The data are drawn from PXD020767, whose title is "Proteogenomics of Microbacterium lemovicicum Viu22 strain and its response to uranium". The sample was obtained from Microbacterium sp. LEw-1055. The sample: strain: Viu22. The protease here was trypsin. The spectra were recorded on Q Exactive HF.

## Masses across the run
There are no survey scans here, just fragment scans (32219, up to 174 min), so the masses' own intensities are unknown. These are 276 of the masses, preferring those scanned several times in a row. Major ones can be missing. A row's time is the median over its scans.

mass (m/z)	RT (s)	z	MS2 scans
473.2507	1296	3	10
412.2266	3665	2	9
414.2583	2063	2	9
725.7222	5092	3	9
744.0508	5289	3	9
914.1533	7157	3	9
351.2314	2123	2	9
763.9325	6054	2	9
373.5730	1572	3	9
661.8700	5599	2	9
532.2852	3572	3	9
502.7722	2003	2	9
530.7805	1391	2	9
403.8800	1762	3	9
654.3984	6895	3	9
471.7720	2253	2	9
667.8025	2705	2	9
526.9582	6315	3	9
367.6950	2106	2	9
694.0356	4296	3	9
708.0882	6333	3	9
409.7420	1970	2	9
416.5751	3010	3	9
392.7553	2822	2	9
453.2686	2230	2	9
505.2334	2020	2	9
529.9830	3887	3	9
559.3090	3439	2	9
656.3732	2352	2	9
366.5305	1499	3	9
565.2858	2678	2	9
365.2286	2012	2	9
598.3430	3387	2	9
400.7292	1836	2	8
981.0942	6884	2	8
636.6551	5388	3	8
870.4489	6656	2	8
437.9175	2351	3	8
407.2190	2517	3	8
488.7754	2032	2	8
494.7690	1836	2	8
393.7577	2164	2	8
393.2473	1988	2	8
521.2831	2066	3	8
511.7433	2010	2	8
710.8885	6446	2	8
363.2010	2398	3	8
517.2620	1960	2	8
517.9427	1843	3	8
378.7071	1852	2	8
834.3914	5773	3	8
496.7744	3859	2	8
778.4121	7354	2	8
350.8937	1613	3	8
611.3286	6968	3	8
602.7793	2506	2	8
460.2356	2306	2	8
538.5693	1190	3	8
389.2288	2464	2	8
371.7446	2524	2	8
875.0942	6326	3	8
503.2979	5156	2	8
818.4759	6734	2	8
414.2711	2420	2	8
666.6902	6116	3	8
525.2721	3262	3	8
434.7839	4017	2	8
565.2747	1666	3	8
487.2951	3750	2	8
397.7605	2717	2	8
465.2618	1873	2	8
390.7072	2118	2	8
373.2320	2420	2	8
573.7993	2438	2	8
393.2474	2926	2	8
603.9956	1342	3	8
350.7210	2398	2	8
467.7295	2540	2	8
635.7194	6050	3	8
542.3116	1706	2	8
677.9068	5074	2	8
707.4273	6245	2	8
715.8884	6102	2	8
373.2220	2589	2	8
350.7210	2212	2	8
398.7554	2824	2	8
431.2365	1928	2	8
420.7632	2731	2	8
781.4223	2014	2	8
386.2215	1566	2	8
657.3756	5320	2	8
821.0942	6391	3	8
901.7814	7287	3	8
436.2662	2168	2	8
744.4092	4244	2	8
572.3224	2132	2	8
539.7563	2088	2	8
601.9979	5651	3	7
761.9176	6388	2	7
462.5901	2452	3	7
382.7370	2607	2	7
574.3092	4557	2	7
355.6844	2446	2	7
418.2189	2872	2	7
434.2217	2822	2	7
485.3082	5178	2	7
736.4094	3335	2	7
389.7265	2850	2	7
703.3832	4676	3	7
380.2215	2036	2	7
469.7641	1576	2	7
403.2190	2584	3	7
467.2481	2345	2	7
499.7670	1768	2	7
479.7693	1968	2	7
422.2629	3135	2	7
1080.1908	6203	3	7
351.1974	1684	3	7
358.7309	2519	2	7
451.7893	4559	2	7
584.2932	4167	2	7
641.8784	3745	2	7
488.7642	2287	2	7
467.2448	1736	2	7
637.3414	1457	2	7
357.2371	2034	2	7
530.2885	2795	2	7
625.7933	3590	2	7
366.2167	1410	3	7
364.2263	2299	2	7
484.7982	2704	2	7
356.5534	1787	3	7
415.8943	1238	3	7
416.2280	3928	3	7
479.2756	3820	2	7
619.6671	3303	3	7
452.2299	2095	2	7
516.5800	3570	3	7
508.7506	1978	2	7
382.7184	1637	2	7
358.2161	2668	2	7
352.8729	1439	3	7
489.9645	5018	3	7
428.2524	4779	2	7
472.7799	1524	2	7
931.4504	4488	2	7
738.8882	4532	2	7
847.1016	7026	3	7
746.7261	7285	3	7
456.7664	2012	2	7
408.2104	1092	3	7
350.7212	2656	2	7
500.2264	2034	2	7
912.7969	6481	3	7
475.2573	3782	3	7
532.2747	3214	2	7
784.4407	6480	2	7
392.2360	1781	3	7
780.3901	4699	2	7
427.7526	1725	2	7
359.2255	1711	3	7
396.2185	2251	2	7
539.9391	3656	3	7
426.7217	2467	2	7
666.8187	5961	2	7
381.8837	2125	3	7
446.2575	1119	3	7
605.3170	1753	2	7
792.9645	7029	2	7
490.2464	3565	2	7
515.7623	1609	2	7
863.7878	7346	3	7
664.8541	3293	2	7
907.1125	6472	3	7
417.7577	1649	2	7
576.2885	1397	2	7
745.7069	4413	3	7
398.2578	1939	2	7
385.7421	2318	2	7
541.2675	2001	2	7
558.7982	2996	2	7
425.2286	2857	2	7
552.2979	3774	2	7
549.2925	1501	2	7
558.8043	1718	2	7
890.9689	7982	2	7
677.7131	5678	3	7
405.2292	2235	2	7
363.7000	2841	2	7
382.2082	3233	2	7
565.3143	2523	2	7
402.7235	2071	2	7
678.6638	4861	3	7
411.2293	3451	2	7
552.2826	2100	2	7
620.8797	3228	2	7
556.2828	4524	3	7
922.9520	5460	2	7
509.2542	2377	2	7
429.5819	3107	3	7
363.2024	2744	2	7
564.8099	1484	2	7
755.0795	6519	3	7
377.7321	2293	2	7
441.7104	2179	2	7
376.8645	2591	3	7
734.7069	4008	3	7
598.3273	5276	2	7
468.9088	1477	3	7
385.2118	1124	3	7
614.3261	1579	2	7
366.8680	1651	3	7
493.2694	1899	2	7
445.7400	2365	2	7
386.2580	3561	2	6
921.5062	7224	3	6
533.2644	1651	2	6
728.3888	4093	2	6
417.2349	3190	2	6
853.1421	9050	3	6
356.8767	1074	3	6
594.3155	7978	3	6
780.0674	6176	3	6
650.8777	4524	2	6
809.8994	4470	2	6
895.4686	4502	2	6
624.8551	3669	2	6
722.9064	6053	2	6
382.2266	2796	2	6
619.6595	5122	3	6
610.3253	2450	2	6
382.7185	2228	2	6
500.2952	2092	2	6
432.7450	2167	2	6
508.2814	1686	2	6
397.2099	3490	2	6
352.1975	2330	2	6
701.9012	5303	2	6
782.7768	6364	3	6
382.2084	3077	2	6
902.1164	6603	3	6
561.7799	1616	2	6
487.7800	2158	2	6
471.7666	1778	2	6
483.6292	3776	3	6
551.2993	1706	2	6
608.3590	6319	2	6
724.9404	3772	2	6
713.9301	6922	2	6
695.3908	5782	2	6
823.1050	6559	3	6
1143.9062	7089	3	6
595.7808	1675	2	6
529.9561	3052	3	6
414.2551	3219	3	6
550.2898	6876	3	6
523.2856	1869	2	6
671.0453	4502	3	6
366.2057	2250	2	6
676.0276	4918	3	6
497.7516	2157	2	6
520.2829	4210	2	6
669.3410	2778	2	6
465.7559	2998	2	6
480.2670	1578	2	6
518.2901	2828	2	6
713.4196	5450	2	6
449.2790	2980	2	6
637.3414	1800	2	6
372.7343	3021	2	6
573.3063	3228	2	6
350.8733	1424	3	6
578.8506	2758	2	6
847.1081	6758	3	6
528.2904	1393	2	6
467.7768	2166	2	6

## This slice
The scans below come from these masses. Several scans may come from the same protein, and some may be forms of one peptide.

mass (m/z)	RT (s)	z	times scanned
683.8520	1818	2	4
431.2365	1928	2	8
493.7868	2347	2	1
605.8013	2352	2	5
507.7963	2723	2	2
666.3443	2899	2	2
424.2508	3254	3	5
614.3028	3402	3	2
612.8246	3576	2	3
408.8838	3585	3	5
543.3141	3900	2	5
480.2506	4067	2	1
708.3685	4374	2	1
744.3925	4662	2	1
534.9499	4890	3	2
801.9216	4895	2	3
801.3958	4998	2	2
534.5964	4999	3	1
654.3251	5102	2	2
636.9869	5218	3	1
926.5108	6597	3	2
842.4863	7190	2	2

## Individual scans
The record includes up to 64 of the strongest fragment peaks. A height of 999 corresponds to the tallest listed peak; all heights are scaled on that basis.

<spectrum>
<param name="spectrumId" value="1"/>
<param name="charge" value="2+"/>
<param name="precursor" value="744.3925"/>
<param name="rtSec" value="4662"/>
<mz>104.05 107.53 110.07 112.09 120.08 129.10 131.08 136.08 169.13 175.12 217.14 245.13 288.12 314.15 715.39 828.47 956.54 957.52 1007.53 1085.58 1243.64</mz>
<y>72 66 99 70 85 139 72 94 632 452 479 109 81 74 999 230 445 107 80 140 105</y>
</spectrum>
Candidate: LMSAEGAIPLQAMR [high, 90%]
Interpreted peaks: 715.39 is y6; 217.14 is a2; 175.12 is y1; 956.54 is y9; 828.47 is y7; 1085.58 is y10; 245.13 is b2; 1243.64 is y12; 288.12 is SAE internal; 314.15 is b3-H2O; 104.05 is immonium M; 112.09 is immonium R-NH3

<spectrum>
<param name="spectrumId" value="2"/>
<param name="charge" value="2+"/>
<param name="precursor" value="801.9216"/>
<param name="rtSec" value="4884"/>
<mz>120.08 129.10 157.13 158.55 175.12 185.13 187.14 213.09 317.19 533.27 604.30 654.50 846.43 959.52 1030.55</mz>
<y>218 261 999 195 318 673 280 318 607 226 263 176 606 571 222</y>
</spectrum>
Candidate: ALEGTTAIELATDAAR [very high, 99%]
Interpreted peaks: 157.13 is a2; 185.13 is b2; 317.19 is y3; 846.43 is y8; 959.52 is y9; 175.12 is y1; 604.30 is y6; 533.27 is y5; 1030.55 is y10

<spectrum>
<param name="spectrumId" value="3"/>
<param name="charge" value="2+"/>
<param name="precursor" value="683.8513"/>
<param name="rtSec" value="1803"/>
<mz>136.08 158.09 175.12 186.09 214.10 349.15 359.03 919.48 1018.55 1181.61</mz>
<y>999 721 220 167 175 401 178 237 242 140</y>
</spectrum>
Candidate: NAYVDEGTTLKR [high, 90%]
Interpreted peaks: 136.08 is immonium Y; 158.09 is a2; 349.15 is b3; 1018.55 is y9; 919.48 is y8; 175.12 is y1; 186.09 is b2; 1181.61 is y10

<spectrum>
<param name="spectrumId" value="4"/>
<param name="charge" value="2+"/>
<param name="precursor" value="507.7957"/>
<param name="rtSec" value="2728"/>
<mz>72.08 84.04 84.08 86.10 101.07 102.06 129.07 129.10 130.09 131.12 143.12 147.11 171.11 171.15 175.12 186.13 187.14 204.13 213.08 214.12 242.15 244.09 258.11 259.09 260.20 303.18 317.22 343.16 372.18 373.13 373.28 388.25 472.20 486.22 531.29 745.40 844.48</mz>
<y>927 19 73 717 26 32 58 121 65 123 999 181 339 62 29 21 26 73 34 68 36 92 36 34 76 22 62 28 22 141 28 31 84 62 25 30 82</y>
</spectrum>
Candidate: AVVNEEIIK [very high, 99%]
Interpreted peaks: 143.12 is a2; 72.08 is immonium V; 86.10 is immonium L/I; 171.11 is b2; 147.11 is y1; 373.13 is NEE internal; 129.10 is y1-H2O; 244.09 is NE internal; 472.20 is VNEE internal; 844.48 is y7; 260.20 is y2; 84.08 is immonium K-NH3; 214.12 is VN internal; 130.09 is y1-NH3; 486.22 is NEEI internal; 259.09 is EE internal; 102.06 is immonium E; 745.40 is y6; 343.16 is VNE internal; 373.28 is y3; 372.18 is EEI internal; 186.13 is VN-CO internal; 84.04 is immonium E-H2O

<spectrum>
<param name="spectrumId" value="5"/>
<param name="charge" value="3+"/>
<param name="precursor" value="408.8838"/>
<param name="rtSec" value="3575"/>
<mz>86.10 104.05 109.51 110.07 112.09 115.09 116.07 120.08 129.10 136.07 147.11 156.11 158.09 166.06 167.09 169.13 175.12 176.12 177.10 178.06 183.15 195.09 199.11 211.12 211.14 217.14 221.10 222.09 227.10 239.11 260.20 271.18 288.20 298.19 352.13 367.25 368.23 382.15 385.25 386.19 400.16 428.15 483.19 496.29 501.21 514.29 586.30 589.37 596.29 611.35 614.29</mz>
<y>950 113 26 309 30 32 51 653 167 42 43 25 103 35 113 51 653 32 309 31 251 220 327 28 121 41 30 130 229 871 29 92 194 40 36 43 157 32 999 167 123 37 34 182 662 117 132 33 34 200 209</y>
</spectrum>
Candidate: THFDIPEPIR [very high, 99%]
Interpreted peaks: 385.25 is y3; 86.10 is immonium L/I; 239.11 is b2; 501.21 is b4; 120.08 is immonium F; 175.12 is y1; 199.11 is PE-CO internal; 110.07 is immonium H; 183.15 is IP-CO internal; 227.10 is PE internal; 614.29 is b5; 611.35 is y5; 288.20 is y2; 496.29 is y4-H2O; 386.19 is b3; 368.23 is y3-NH3; 586.30 is a5; 400.16 is HFD internal; 211.14 is IP internal; 514.29 is y4; 158.09 is y1-NH3; 271.18 is y2-NH3; 367.25 is y3-H2O; 483.19 is b4-H2O; 596.29 is b5-H2O; 176.12 is y1+i; 112.09 is immonium R-NH3; 221.10 is b2-H2O; 211.12 is a2

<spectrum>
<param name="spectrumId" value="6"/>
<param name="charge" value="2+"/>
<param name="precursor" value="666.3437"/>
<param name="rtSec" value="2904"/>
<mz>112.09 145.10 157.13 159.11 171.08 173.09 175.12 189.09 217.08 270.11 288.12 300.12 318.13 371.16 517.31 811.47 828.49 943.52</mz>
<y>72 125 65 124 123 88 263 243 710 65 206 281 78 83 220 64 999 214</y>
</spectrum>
Candidate: TDTADPTITLQR [very high, 99%]
Interpreted peaks: 828.49 is y7; 217.08 is b2; 300.12 is b3-H2O; 175.12 is y1; 189.09 is a2; 517.31 is y4; 943.52 is y8; 288.12 is DTA internal; 145.10 is TA-CO internal; 173.09 is TA internal; 371.16 is b4-H2O; 318.13 is b3; 112.09 is immonium R-NH3; 270.11 is DTA-H2O internal; 811.47 is y7-NH3

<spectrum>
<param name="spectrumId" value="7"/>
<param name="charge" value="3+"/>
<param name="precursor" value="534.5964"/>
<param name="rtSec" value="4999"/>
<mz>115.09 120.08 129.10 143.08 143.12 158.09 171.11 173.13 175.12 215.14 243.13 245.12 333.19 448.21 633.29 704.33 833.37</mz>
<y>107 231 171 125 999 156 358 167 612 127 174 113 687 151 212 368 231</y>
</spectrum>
Candidate: GLEEQVIEAANDASR [very high, 99%]
Interpreted peaks: 143.12 is a2; 333.19 is y3; 175.12 is y1; 704.33 is y7; 171.11 is b2; 833.37 is y8; 633.29 is y6; 243.13 is LE internal; 158.09 is y1-NH3; 448.21 is y4; 215.14 is LE-CO internal; 143.08 is AA internal; 245.12 is y2-NH3; 115.09 is AA-CO internal

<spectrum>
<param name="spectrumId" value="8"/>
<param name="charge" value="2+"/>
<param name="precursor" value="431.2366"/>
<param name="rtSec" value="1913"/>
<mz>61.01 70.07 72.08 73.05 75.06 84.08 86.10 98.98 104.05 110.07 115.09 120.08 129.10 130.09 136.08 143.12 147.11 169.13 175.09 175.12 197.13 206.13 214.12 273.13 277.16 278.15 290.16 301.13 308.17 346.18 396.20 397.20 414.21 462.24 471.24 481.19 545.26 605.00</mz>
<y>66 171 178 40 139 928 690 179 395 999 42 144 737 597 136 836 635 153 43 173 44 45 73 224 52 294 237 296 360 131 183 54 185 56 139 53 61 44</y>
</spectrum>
Candidate: GIHYLMK [high, 95%]
Interpreted peaks: 110.07 is immonium H; 84.08 is immonium K-NH3; 143.12 is a2; 129.10 is y1-H2O; 86.10 is immonium L/I; 147.11 is y1; 130.09 is y1-NH3; 104.05 is immonium M; 308.17 is b3; 301.13 is HY internal; 278.15 is y2; 290.16 is b3-H2O; 273.13 is HY-CO internal; 414.21 is IHY internal; 471.24 is b4; 136.08 is immonium Y; 346.18 is y5(2+); 545.26 is HYLM internal; 277.16 is YL internal

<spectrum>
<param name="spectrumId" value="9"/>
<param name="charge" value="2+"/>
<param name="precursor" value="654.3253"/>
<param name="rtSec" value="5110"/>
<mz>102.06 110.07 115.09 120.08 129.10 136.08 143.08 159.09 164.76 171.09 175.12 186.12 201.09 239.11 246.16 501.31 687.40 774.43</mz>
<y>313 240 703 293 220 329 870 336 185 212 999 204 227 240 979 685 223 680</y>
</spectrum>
Candidate: AAEDFSWAAIAR [very high, 99%]
Interpreted peaks: 175.12 is y1; 246.16 is y2; 143.08 is b2; 115.09 is a2; 501.31 is y5; 774.43 is y7; 159.09 is immonium W; 102.06 is immonium E; 120.08 is immonium F; 201.09 is AE internal; 687.40 is y6

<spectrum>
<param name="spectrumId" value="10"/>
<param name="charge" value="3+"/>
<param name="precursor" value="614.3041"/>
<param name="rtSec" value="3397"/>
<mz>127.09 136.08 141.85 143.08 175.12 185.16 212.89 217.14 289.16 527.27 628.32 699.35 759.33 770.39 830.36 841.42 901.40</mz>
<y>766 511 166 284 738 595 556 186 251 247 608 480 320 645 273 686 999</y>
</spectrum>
Candidate: DSRDAVDAAVAAATTHGGR [very high, 99%]
Interpreted peaks: 901.40 is b9; 175.12 is y1; 841.42 is y9; 770.39 is y8; 628.32 is y6; 699.35 is y7; 759.33 is b7; 143.08 is AA internal; 830.36 is b8; 289.16 is y3; 527.27 is y5

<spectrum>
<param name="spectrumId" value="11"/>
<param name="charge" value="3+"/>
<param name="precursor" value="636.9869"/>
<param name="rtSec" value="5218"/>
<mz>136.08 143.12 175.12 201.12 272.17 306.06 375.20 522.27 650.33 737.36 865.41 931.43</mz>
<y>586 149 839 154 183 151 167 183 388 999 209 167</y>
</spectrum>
Candidate: ESMKGVLADIQSGAFAER [high, 90%]
Interpreted peaks: 737.36 is y7; 175.12 is y1; 650.33 is y6; 865.41 is y8; 522.27 is y4; 375.20 is y3

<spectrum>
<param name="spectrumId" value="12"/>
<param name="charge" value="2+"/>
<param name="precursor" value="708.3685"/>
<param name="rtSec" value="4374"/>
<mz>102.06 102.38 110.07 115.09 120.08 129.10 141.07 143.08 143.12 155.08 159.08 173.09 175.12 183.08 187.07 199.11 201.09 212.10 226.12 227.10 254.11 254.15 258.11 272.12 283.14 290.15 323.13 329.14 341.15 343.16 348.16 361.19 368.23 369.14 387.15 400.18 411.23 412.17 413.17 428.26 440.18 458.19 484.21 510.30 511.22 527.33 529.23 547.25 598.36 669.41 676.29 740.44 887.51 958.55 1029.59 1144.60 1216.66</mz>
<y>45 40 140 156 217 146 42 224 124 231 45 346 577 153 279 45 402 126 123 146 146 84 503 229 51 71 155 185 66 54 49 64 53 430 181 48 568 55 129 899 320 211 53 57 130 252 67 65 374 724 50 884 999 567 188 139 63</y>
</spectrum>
Candidate: EAADAAFAAAVPGVR [very high, 99%]
Interpreted peaks: 887.51 is y9; 428.26 is y4; 740.44 is y8; 669.41 is y7; 175.12 is y1; 411.23 is y4-NH3; 958.55 is y10; 258.11 is AAD internal; 369.14 is b4-H2O; 201.09 is b2; 598.36 is y6; 173.09 is a2; 440.18 is b5-H2O; 187.07 is AD internal; 527.33 is y5; 155.08 is PG internal; 272.12 is b3; 143.08 is AA internal; 120.08 is immonium F; 458.19 is b5; 1029.59 is y11; 329.14 is AADA internal; 387.15 is b4; 115.09 is AA-CO internal; 183.08 is b2-H2O; 254.11 is b3-H2O; 1144.60 is y12; 511.22 is b6-H2O; 254.15 is VPG internal; 290.15 is AAF internal; 529.23 is b6; 361.19 is AAFA internal; 510.30 is y5-NH3; 676.29 is b7; 159.08 is AD-CO internal; 102.06 is a1

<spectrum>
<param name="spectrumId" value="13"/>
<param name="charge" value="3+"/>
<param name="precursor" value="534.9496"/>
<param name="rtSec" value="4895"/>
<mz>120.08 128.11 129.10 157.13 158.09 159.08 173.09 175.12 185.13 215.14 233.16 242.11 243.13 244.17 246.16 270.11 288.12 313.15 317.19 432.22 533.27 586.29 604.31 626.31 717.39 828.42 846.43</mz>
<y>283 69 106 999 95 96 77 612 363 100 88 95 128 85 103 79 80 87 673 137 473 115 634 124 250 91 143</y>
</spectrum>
The same neutral mass as scan 2, at another charge and at about the same time. The peaks in common include that scan's b2, y1, y3, y5, y6 and y8.
Candidate: ALEGTTAIELATDAAR [very high, 99%]
Interpreted peaks: 157.13 is a2; 317.19 is y3; 604.31 is y6; 175.12 is y1; 533.27 is y5; 185.13 is b2; 717.39 is y7; 846.43 is y8; 432.22 is y4; 243.13 is LE internal; 626.31 is b7-H2O; 586.29 is y6-H2O; 246.16 is y2; 215.14 is LE-CO internal; 159.08 is GT internal; 158.09 is y1-NH3; 828.42 is y8-H2O; 288.12 is EGT internal; 270.11 is EGT-H2O internal; 173.09 is TA internal

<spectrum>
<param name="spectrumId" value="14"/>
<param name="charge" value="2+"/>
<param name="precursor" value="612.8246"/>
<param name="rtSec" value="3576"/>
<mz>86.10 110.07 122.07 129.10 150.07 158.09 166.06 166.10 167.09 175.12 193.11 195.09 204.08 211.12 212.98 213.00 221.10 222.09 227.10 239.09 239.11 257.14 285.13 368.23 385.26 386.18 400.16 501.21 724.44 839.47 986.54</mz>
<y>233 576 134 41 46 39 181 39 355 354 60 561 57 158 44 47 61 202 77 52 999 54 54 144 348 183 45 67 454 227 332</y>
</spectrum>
The same neutral mass as scan 5, in a different charge state and at about the same time. Shared peaks include scan 5's b2, b3, b4, y1 and y3.
Candidate: THFDIPEPIR [very high, 99%]
Interpreted peaks: 239.11 is b2; 110.07 is immonium H; 724.44 is y6; 175.12 is y1; 385.26 is y3; 986.54 is y8; 86.10 is immonium L/I; 839.47 is y7; 386.18 is b3; 211.12 is a2; 368.23 is y3-NH3; 227.10 is PE internal; 501.21 is b4; 221.10 is b2-H2O; 257.14 is HF-CO internal; 285.13 is HF internal; 400.16 is HFD internal; 158.09 is y1-NH3

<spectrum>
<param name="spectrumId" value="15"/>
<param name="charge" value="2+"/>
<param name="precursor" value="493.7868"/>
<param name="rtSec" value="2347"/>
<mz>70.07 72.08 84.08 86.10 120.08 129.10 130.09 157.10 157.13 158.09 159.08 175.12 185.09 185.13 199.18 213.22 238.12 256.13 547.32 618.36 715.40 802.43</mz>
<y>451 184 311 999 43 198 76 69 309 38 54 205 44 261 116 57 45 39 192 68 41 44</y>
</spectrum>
Candidate: ALSPASTLAR [very high, 99%]
Interpreted peaks: 86.10 is immonium L/I; 70.07 is immonium P; 157.13 is a2; 185.13 is b2; 175.12 is y1; 547.32 is y5; 157.10 is SP-CO internal; 618.36 is y6; 159.08 is AS internal; 238.12 is SPA-H2O internal; 185.09 is SP internal; 256.13 is SPA internal; 158.09 is y1-NH3

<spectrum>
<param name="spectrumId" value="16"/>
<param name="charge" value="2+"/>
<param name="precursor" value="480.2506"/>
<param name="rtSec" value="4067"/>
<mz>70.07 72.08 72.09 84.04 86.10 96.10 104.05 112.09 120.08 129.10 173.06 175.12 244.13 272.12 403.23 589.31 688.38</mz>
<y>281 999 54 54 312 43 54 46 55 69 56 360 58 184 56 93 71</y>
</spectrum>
Candidate: DGVVWIDR [very high, 99%]
Interpreted peaks: 72.08 is immonium V; 175.12 is y1; 86.10 is immonium L/I; 272.12 is b3; 589.31 is y4; 688.38 is y5; 244.13 is a3; 403.23 is y3; 173.06 is b2; 112.09 is immonium R-NH3

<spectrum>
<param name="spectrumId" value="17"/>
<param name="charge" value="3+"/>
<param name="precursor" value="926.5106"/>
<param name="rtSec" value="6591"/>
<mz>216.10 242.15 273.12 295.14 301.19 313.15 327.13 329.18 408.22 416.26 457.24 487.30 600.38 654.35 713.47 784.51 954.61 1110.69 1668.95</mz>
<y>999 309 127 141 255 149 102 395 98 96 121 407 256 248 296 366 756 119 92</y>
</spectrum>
Candidate: SGALQPGGTIVEPTSGNTGVGLALIALQR [high, 90%]
Interpreted peaks: 216.10 is b3; 954.61 is y9; 487.30 is y4; 329.18 is b4; 784.51 is y7; 242.15 is LQ internal; 713.47 is y6; 600.38 is y5; 301.19 is a4; 313.15 is PGGT internal; 273.12 is GNT internal; 457.24 is b5; 1110.69 is y11; 416.26 is y3

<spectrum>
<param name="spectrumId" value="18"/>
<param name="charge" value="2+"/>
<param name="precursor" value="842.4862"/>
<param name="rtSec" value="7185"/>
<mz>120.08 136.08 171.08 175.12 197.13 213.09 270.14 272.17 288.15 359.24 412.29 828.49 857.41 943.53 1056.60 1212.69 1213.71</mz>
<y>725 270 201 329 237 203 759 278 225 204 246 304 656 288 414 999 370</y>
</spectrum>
Candidate: STVALGVLDALSLATPR [high, 90%]
Interpreted peaks: 1212.69 is y12; 270.14 is b3-H2O; 1056.60 is y10; 175.12 is y1; 828.49 is y8; 943.53 is y9; 272.17 is y2; 288.15 is b3; 171.08 is b2-H2O

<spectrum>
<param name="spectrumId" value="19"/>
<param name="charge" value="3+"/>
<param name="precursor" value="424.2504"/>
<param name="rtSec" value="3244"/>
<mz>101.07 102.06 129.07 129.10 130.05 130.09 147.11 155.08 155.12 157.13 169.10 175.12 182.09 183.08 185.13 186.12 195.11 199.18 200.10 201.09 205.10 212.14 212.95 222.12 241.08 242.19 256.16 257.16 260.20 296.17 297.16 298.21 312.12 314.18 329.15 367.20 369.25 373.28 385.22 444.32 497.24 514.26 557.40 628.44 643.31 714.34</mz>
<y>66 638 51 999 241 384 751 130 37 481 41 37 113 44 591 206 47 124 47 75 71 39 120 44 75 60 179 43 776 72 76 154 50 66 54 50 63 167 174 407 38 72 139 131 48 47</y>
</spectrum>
Candidate: GKQAEEALAILK [very high, 99%]
Interpreted peaks: 129.10 is y1-H2O; 260.20 is y2; 147.11 is y1; 102.06 is immonium E; 185.13 is AL internal; 157.13 is AL-CO internal; 444.32 is y4; 130.09 is y1-NH3; 186.12 is b2; 256.16 is ALA internal; 385.22 is b4; 373.28 is y3; 298.21 is LAI internal; 557.40 is y5; 628.44 is y6; 297.16 is b3-NH3; 201.09 is AE internal; 514.26 is b5; 101.07 is immonium Q; 314.18 is b3; 369.25 is ALAI internal; 242.19 is y2-H2O; 329.15 is QAE internal; 367.20 is b4-H2O; 643.31 is b6; 200.10 is QA internal; 714.34 is b7; 183.08 is AE-H2O internal; 257.16 is KQ internal; 169.10 is b2-NH3; 497.24 is b5-NH3

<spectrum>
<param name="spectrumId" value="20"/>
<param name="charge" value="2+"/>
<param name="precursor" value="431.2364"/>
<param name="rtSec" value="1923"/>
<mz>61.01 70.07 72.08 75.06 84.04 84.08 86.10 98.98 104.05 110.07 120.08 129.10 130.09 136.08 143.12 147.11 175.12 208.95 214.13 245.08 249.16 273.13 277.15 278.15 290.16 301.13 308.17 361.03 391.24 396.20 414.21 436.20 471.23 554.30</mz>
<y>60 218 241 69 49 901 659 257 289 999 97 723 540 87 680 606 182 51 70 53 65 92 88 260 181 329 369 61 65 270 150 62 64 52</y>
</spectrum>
The same precursor as scan 8 and at about the same time. Shared peaks include scan 8's b3, b4, y1 and y2.
Candidate: GIHYLMK [very high, 99%]
Interpreted peaks: 110.07 is immonium H; 84.08 is immonium K-NH3; 129.10 is y1-H2O; 143.12 is a2; 86.10 is immonium L/I; 147.11 is y1; 130.09 is y1-NH3; 308.17 is b3; 301.13 is HY internal; 104.05 is immonium M; 278.15 is y2; 290.16 is b3-H2O; 414.21 is IHY internal; 273.13 is HY-CO internal; 277.15 is YL internal; 136.08 is immonium Y; 391.24 is y3; 249.16 is YL-CO internal; 471.23 is b4; 554.30 is y4

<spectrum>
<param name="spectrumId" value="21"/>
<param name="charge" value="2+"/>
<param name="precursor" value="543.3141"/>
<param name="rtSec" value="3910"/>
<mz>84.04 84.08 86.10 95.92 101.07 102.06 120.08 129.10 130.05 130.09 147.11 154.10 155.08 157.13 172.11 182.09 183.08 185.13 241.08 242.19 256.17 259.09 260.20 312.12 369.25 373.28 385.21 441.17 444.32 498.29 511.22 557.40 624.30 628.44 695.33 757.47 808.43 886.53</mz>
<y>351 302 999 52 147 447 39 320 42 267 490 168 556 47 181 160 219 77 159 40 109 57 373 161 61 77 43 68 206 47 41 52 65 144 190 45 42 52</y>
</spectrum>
Against scan 19, this peptide measures about 185.12 Da lighter. Shared peaks include that scan's y1, y2, y3, y4, y5 and y6.
Candidate: QAEEALAILK [very high, 99%]
Interpreted peaks: 86.10 is immonium L/I; 147.11 is y1; 102.06 is immonium E; 260.20 is y2; 84.04 is immonium E-H2O; 129.10 is y1-H2O; 84.08 is immonium K-NH3; 130.09 is y1-NH3; 183.08 is b2-NH3; 444.32 is y4; 695.33 is b7-H2O; 172.11 is a2; 312.12 is b3-NH3; 182.09 is b2-H2O; 241.08 is EE-H2O internal; 101.07 is a1; 628.44 is y6; 256.17 is ALA internal; 373.28 is y3; 185.13 is AL internal; 441.17 is b4-NH3; 624.30 is b6-H2O; 369.25 is ALAI internal; 259.09 is EE internal; 557.40 is y5; 886.53 is y8; 157.13 is AL-CO internal; 757.47 is y7; 385.21 is EALA internal; 808.43 is b8-H2O; 511.22 is b5-H2O; 242.19 is y2-H2O

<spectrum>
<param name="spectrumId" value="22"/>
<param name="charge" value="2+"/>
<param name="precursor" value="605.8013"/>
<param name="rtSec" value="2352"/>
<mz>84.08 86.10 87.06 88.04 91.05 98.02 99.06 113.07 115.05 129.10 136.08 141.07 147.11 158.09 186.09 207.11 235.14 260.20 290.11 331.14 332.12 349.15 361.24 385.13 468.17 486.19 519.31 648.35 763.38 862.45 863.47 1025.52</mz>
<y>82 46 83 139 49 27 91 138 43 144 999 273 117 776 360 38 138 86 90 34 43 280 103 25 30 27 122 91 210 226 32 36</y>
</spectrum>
Compared with scan 3, the neutral mass is about 156.10 Da lighter. Shared peaks include that scan's b2 and b3. Shifted by that mass: scan 3's y8 to 763.38 (y7 here), y9 to 862.45 (y8 here), y10 to 1025.52 (y9 here).
Candidate: NAYVDEGTTLK [very high, 99%]
Interpreted peaks: 136.08 is immonium Y; 158.09 is a2; 186.09 is b2; 349.15 is b3; 862.45 is y8; 763.38 is y7; 129.10 is y1-H2O; 88.04 is immonium D; 519.31 is y5; 147.11 is y1; 361.24 is y3; 648.35 is y6; 260.20 is y2; 87.06 is a1; 84.08 is immonium K-NH3; 86.10 is immonium L/I; 332.12 is b3-NH3; 1025.52 is y9; 331.14 is b3-H2O

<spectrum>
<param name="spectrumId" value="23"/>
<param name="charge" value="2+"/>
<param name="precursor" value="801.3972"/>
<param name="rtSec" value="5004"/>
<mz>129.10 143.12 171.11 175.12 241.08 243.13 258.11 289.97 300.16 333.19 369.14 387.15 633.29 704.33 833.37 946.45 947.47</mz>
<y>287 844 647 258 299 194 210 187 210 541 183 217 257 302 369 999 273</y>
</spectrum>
Same neutral mass as scan 7, in a different charge state and at about the same time. Shared peaks include that scan's b2, y1, y3, y6, y7 and y8.
Candidate: GLEEQVIEAANDASR [high, 90%]
Interpreted peaks: 946.45 is y9; 143.12 is a2; 171.11 is b2; 333.19 is y3; 833.37 is y8; 704.33 is y7; 175.12 is y1; 633.29 is y6; 387.15 is EEQ internal; 258.11 is EQ internal; 300.16 is b3; 243.13 is LE internal; 369.14 is EEQ-H2O internal

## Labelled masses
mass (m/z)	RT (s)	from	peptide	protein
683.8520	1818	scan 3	NAYVDEGTTLKR	rplV
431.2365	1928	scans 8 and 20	GIHYLMK	Dihydrolipoyl dehydrogenase (A0A147F9Q8)
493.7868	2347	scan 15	ALSPASTLAR	-
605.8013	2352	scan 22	NAYVDEGTTLK	rplV
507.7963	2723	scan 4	AVVNEEIIK	-
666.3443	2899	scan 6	TDTADPTITLQR	-
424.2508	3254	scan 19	GKQAEEALAILK	rplV
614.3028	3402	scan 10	DSRDAVDAAVAAATTHGGR	-
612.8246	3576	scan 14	THFDIPEPIR	-
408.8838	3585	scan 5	THFDIPEPIR	-
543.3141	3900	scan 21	QAEEALAILK	rplV
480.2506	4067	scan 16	DGVVWIDR	D-inositol 3-phosphate glycosyltransferase (A0A147F5Q0)
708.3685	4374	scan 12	EAADAAFAAAVPGVR	-
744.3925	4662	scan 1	LMSAEGAIPLQAMR	-
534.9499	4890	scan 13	ALEGTTAIELATDAAR	-
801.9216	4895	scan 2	ALEGTTAIELATDAAR	-
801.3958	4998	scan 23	GLEEQVIEAANDASR	-
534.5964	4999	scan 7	GLEEQVIEAANDASR	-
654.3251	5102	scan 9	AAEDFSWAAIAR	-
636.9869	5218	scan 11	ESMKGVLADIQSGAFAER	-
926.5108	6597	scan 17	SGALQPGGTIVEPTSGNTGVGLALIALQR	-
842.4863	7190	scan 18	STVALGVLDALSLATPR	-

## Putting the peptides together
- Scans 3, 19, 21 and 22: 4 peptides of Large ribosomal subunit protein uL22 (rplV, A0A147F585, Microbacterium testaceum). These scans cover residues 27-38 and 79-90 of its 132 residues.